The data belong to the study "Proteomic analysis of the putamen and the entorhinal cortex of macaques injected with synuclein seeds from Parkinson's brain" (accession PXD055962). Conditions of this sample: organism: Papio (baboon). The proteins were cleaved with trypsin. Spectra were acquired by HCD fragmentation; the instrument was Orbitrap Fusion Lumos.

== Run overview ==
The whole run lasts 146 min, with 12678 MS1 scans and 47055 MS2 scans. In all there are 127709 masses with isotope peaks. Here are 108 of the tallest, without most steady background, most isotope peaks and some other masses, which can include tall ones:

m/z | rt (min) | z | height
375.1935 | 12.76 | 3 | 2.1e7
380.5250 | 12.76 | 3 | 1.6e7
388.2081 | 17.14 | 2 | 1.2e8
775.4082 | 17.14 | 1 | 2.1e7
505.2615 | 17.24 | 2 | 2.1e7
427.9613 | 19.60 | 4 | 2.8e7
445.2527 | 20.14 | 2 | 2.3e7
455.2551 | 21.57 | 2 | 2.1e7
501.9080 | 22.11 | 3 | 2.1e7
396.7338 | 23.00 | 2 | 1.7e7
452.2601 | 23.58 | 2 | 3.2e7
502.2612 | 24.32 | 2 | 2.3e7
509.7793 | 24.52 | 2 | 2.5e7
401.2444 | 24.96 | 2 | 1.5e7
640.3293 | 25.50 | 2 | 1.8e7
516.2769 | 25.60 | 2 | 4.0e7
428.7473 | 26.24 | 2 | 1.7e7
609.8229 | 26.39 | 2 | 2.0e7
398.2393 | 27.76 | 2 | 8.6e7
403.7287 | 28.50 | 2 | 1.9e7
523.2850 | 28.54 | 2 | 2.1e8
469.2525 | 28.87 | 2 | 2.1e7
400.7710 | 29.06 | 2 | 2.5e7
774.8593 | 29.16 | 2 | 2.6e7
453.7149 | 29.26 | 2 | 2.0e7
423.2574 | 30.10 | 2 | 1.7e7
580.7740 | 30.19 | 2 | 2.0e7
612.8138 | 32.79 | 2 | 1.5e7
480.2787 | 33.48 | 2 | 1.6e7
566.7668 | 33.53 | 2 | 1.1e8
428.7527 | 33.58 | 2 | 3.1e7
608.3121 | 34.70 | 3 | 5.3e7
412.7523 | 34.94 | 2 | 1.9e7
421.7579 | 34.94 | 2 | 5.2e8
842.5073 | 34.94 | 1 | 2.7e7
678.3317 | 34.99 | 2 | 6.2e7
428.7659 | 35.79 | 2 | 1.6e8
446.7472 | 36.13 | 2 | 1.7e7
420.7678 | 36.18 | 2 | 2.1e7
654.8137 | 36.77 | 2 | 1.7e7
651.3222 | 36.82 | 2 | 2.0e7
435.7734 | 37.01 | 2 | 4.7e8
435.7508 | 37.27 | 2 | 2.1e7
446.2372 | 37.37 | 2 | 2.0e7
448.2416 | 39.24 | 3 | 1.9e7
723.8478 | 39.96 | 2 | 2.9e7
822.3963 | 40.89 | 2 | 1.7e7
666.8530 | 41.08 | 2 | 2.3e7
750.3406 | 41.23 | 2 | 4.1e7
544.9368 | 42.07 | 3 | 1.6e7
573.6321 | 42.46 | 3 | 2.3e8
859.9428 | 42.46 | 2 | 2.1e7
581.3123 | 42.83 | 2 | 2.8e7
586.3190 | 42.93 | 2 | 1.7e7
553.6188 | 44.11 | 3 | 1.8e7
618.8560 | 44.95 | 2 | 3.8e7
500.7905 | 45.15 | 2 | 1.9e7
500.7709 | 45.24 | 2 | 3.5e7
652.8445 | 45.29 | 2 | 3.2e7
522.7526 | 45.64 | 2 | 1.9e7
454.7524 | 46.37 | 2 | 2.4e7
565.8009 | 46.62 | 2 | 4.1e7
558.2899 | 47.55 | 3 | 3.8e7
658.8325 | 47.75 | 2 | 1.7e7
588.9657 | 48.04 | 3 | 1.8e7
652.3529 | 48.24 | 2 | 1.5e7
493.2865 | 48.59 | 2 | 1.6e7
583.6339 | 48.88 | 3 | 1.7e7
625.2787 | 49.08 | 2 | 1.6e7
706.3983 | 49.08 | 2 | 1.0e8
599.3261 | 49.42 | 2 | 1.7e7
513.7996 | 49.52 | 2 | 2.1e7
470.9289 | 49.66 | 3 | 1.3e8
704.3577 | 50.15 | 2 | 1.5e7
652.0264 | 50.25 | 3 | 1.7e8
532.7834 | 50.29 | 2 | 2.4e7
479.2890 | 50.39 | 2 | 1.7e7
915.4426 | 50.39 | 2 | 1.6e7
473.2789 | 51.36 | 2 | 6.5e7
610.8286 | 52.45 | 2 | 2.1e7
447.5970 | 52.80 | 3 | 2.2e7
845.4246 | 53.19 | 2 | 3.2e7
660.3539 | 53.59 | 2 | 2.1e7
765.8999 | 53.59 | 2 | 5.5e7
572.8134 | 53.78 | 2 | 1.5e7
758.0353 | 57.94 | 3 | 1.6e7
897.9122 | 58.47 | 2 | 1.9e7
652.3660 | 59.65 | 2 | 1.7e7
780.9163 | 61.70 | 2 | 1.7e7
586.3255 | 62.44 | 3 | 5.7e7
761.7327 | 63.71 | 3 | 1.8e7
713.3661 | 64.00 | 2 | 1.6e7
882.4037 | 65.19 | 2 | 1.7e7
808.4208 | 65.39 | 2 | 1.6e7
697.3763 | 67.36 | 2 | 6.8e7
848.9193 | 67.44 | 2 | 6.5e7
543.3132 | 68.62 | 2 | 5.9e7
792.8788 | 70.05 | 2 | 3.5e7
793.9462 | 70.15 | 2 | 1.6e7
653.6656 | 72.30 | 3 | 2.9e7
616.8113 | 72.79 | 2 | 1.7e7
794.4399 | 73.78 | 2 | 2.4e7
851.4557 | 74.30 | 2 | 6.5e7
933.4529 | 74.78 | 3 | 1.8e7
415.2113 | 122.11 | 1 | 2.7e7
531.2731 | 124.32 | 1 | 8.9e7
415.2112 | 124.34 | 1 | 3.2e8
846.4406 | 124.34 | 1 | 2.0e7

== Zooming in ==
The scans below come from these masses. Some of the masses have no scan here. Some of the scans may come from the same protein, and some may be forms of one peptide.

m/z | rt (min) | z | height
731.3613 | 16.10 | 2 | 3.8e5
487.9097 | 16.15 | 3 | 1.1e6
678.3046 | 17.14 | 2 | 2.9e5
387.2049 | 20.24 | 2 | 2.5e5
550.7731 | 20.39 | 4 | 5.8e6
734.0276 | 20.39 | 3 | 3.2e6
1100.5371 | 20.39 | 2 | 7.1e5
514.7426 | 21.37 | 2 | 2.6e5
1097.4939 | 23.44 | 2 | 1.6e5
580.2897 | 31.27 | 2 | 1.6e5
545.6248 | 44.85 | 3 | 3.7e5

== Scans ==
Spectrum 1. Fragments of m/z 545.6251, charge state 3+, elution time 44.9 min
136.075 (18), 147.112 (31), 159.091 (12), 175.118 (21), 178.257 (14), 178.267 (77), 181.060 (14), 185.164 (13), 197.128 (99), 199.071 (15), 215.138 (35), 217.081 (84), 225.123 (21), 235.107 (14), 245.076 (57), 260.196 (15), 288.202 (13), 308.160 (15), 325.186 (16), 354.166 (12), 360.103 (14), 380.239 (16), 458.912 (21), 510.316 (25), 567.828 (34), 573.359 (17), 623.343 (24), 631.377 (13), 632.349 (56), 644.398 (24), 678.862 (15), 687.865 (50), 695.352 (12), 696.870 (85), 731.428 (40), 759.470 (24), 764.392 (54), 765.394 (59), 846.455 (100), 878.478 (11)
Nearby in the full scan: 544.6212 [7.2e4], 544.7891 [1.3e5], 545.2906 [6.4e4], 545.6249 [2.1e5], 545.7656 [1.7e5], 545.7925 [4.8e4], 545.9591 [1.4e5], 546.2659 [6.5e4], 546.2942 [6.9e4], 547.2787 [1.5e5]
Sequences that fit:
- ELEEDFIKNELKK (prob. 0.98)
Protein: Coactosin-like protein (COTL1, A0A096NGI2, Papio anubis)
Peak labels: [(147.112, "y1"), (215.138, "a2"), (225.123, "b2-H2O"), (354.166, "b3-H2O"), (380.239, "y6++"), (510.316, "y8++"), (567.828, "y9++"), (623.343, "y10-H2O++"), (631.377, "y5"), (632.349, "y10++"), (687.865, "y11-H2O++"), (696.870, "y11++"), (759.470, "y6")]
Apparently also in the isolation window: DEDSAEALLK, 2+, precursor 545.77. Ions: b2 245.076, y2 260.196, b3 360.103, y5 573.359, y6 644.398, y7 731.428, y8 846.455

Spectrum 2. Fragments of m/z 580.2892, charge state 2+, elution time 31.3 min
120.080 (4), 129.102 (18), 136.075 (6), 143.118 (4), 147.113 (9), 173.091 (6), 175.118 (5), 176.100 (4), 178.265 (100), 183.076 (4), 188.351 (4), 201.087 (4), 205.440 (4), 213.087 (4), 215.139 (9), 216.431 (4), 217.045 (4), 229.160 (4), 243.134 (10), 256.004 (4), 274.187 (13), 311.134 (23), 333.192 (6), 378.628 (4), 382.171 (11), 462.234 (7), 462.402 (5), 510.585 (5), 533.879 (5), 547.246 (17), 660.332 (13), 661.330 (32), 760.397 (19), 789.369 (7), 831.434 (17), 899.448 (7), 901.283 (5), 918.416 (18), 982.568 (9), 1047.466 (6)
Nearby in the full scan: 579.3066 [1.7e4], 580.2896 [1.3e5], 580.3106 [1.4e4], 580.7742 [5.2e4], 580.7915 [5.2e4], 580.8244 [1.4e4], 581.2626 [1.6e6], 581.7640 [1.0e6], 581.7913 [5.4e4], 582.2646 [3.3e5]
Sequences that fit:
- EAQAVAQEWK (prob. 0.99)
Protein: DIRAS family GTPase 1 (DIRAS1, A0A0A0MWM7, Papio anubis)
Peak labels: [(129.102, "y1-H2O"), (147.113, "y1"), (173.091, "a2"), (183.076, "b2-H2O"), (201.087, "b2"), (311.134, "b3-H2O"), (333.192, "y2"), (382.171, "b4-H2O"), (462.234, "y3"), (661.330, "y5"), (760.397, "y6"), (831.434, "y7")]
Apparently also in the isolation window: IEEELGDEAR, 2+, precursor 580.77. Ions: y1 175.118, b2 243.134, y5 547.246, y6 660.332, y7 789.369, y8 918.416

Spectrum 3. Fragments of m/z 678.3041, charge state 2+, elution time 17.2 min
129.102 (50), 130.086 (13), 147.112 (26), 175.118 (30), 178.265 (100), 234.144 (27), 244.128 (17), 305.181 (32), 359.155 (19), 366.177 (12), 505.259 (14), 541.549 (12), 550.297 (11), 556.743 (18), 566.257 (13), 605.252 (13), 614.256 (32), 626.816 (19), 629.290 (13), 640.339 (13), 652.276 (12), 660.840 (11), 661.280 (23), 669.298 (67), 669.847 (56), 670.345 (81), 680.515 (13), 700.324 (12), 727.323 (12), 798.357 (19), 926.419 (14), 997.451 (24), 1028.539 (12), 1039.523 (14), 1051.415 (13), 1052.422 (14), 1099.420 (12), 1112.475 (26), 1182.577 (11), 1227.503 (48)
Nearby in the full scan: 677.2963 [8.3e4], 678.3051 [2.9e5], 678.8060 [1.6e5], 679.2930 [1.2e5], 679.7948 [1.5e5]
Sequences that fit:
- KDDAQAAEAEASK with a sodium ion in place of a proton (+21.982 Da) (unlocalised) (prob. 0.90)
Protein: Neuromodulin (GAP43, A0A8I5N5I7, Papio anubis)
Peak labels: [(129.102, "y1-H2O"), (130.086, "y1-NH3"), (147.112, "y1"), (234.144, "y2"), (244.128, "b2"), (305.181, "y3"), (359.155, "b3"), (505.259, "y5"), (556.743, "y11++"), (605.252, "b12++"), (614.256, "y12++"), (629.290, "b6"), (669.298, "parent-H2O++"), (700.324, "b7"), (727.323, "y7"), (798.357, "y8"), (926.419, "y9"), (997.451, "y10"), (1112.475, "y11"), (1227.503, "y12")]

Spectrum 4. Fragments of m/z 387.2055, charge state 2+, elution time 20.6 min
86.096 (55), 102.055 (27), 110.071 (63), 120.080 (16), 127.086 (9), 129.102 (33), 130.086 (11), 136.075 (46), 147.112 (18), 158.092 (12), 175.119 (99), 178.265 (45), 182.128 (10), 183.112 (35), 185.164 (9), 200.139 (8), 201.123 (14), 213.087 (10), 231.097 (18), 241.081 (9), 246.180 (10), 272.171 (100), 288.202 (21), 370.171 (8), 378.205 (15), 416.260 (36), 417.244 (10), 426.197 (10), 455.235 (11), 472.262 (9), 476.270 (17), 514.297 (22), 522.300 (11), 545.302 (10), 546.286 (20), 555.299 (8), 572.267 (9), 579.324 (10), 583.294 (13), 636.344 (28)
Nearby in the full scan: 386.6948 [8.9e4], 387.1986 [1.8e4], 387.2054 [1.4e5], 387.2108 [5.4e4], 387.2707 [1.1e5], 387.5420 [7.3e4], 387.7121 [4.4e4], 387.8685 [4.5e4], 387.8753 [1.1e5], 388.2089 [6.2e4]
Sequences that fit:
- HGGIFSR (prob. 0.95)
Protein: Regulation of nuclear pre-mRNA domain-containing protein 2 (RPRD2, A0A096MZ37, Papio anubis)
Peak labels: [(86.096, "Imm-L/I"), (110.071, "Imm-H"), (120.080, "Imm-F"), (158.092, "y1-NH3"), (175.119, "y1"), (378.205, "parent-H2O++"), (522.300, "y4"), (579.324, "y5"), (636.344, "y6")]

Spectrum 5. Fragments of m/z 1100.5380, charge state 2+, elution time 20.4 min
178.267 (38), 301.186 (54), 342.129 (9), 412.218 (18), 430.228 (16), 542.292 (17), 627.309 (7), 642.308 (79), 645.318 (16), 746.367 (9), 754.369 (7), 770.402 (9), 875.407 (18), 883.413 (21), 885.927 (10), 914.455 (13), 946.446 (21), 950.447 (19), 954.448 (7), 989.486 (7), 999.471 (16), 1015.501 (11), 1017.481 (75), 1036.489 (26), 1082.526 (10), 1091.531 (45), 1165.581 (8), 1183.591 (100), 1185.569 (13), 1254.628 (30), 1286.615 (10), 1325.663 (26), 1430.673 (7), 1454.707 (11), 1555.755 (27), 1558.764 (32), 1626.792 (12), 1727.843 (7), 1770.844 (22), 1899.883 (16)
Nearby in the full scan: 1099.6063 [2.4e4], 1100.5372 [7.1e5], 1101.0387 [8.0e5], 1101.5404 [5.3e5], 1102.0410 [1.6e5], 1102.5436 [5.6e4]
Sequences that fit:
- KGEGTTATEAAPATGSKPDEPGK (prob. 0.99)
Protein: Neuromodulin (GAP43, A0A8I5N5I7, Papio anubis)
Peak labels: [(301.186, "y3"), (342.129, "int PDE"), (412.218, "y4-H2O"), (430.228, "y4"), (542.292, "int PATGSK"), (627.309, "b7-H2O"), (642.308, "y6"), (645.318, "b7"), (746.367, "b8"), (770.402, "y7"), (875.407, "b9"), (885.927, "b19++"), (914.455, "y9"), (946.446, "b10"), (950.447, "b20++"), (989.486, "a11"), (999.471, "b11-H2O"), (1015.501, "y10"), (1017.481, "b11"), (1036.489, "y22++"), (1091.531, "parent-H2O++"), (1165.581, "y12-H2O"), (1183.591, "y12"), (1185.569, "b13"), (1254.628, "y13"), (1286.615, "b14"), (1325.663, "y14"), (1430.673, "b16"), (1454.707, "y15"), (1555.755, "y16"), (1558.764, "b17"), (1626.792, "y17"), (1727.843, "y18"), (1770.844, "b19"), (1899.883, "b20")]

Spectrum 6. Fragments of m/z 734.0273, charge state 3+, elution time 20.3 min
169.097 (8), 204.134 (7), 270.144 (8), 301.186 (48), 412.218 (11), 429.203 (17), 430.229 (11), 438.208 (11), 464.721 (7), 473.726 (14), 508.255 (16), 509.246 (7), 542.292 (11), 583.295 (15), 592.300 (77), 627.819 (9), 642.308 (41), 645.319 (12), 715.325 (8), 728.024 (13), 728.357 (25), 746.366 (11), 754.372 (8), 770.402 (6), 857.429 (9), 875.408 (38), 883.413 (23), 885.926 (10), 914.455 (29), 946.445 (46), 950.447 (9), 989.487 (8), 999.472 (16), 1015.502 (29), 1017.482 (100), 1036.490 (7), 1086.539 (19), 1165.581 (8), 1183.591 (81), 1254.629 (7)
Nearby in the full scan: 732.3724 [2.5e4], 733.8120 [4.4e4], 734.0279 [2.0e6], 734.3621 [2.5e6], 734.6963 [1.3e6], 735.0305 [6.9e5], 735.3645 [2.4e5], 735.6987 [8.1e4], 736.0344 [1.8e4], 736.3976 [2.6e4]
Same neutral mass as scan 5, in a different charge state and at about the same time. The peaks in common include scan 5's y4, y6, y7, y9, y10, y12, y13 and y22++.
Sequences that fit:
- KGEGTTATEAAPATGSKPDEPGK (prob. 0.99)
Protein: Neuromodulin (GAP43, A0A8I5N5I7, Papio anubis)
Peak labels: [(169.097, "b2-NH3"), (204.134, "y2"), (270.144, "int PAT"), (301.186, "y3"), (412.218, "y4-H2O"), (429.203, "b9-H2O++"), (430.229, "y4"), (438.208, "b9++"), (464.721, "b10-H2O++"), (473.726, "b10++"), (508.255, "y10++"), (509.246, "b11++"), (542.292, "int PATGSK"), (583.295, "y12-H2O++"), (592.300, "y12++"), (627.819, "y13++"), (642.308, "y6"), (645.319, "b7"), (728.024, "parent-H2O+++"), (728.357, "parent-NH3+++"), (746.366, "b8"), (770.402, "y7"), (857.429, "y8"), (875.408, "b9"), (885.926, "b19++"), (914.455, "y9"), (946.445, "b10"), (950.447, "b20++"), (989.487, "a11"), (999.472, "b11-H2O"), (1015.502, "y10"), (1017.482, "b11"), (1036.490, "y22++"), (1086.539, "y11"), (1165.581, "y12-H2O"), (1183.591, "y12"), (1254.629, "y13")]

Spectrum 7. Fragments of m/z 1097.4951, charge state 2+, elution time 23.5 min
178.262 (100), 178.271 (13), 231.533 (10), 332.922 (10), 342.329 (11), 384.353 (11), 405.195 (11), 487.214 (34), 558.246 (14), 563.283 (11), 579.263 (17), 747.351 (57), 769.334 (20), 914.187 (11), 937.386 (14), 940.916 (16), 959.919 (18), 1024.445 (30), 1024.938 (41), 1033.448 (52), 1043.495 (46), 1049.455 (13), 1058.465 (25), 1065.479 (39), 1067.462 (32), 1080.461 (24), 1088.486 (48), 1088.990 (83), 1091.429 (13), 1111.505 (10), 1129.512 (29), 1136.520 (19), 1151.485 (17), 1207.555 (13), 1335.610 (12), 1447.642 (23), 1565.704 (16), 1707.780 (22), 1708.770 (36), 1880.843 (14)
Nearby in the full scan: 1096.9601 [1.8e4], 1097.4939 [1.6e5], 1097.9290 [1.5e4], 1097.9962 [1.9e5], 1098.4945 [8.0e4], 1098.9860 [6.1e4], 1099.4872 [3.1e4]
Sequences that fit: no confident match

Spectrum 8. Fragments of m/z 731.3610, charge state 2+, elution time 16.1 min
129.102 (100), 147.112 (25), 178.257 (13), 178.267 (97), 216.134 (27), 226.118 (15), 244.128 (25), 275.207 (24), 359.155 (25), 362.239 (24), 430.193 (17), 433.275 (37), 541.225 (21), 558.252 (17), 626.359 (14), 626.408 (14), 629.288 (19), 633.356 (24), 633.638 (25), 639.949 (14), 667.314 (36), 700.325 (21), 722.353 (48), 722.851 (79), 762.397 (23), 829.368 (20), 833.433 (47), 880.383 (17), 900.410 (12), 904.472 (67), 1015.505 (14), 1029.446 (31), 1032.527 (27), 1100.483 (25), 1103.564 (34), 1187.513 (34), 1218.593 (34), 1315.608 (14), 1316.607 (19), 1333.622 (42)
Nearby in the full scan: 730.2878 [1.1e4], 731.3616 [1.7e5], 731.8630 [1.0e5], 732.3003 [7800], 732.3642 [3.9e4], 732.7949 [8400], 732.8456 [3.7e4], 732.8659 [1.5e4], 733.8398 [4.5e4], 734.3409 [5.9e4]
Compared with scan 3, this peptide measures about 106.11 Da heavier. Recurring here: scan 3's b2, b3, b6, b7 and y1. Shifted by that mass: scan 3's y7 to 833.433 (y8 here), y8 to 904.472 (y9 here), y9 to 1032.527 (y10 here), y10 to 1103.564 (y11 here), y11 to 1218.593 (y12 here).
Sequences that fit:
- KDDAQAAEAEASKK (prob. 0.99)
Protein: Neuromodulin (GAP43, A0A8I5N5I7, Papio anubis)
Peak labels: [(129.102, "y1-H2O"), (147.112, "y1"), (216.134, "a2"), (226.118, "b2-H2O"), (244.128, "b2"), (275.207, "y2"), (359.155, "b3"), (362.239, "y3"), (430.193, "b4"), (433.275, "y4"), (541.225, "b5-NH3"), (558.252, "b5"), (629.288, "b6"), (633.356, "y6"), (667.314, "y13++"), (700.325, "b7"), (722.353, "parent-H2O++"), (722.851, "parent-NH3++"), (762.397, "y7"), (829.368, "b8"), (833.433, "y8"), (900.410, "b9"), (904.472, "y9"), (1015.505, "y10-NH3"), (1029.446, "b10"), (1032.527, "y10"), (1100.483, "b11"), (1103.564, "y11"), (1187.513, "b12"), (1218.593, "y12"), (1315.608, "b13"), (1316.607, "b13 13C"), (1333.622, "y13")]

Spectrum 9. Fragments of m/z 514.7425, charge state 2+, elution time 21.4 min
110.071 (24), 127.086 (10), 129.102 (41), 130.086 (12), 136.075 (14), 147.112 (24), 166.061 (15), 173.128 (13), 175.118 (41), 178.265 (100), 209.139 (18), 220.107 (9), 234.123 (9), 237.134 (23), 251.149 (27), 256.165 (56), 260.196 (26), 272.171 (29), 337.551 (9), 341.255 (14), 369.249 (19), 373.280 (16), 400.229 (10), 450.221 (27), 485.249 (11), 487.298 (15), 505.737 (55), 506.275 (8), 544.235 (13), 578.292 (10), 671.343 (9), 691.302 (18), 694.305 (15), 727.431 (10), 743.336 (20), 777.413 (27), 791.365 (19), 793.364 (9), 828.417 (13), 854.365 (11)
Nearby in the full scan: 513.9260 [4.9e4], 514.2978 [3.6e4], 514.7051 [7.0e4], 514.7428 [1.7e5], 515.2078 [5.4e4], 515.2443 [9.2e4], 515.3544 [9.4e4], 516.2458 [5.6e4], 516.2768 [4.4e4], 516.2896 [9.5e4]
Sequences that fit:
- EREEFYR (prob. 0.95)
Protein: V-type proton ATPase subunit D (ATP6V1D, A0A096NVN8, Papio anubis)
Peak labels: [(136.075, "Imm-Y"), (175.118, "y1"), (450.221, "y6++"), (485.249, "y3"), (505.737, "parent-H2O++"), (544.235, "b4"), (691.302, "b5"), (743.336, "y5"), (854.365, "b6")]

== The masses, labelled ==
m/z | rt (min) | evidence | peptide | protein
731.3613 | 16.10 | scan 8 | KDDAQAAEAEASKK | GAP43
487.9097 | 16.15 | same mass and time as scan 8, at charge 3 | KDDAQAAEAEASKK | GAP43
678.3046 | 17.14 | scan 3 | KDDAQAAEAEASK, carrying a sodium ion in place of a proton (+21.982 Da) at an undetermined site | GAP43
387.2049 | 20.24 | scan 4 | HGGIFSR | RPRD2
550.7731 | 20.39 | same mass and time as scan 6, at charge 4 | KGEGTTATEAAPATGSKPDEPGK | GAP43
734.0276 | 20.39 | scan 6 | KGEGTTATEAAPATGSKPDEPGK | GAP43
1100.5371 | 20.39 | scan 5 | KGEGTTATEAAPATGSKPDEPGK | GAP43
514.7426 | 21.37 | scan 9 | EREEFYR | ATP6V1D
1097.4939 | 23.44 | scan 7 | unlabelled | -
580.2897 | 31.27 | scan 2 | EAQAVAQEWK | DIRAS1
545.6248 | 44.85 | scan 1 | ELEEDFIKNELKK | COTL1

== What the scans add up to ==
- Scans 3, 5, 6 and 8: 3 peptides of Neuromodulin (GAP43, A0A8I5N5I7, Papio anubis). These scans cover residues 91-104 and 116-138 of its 273 residues.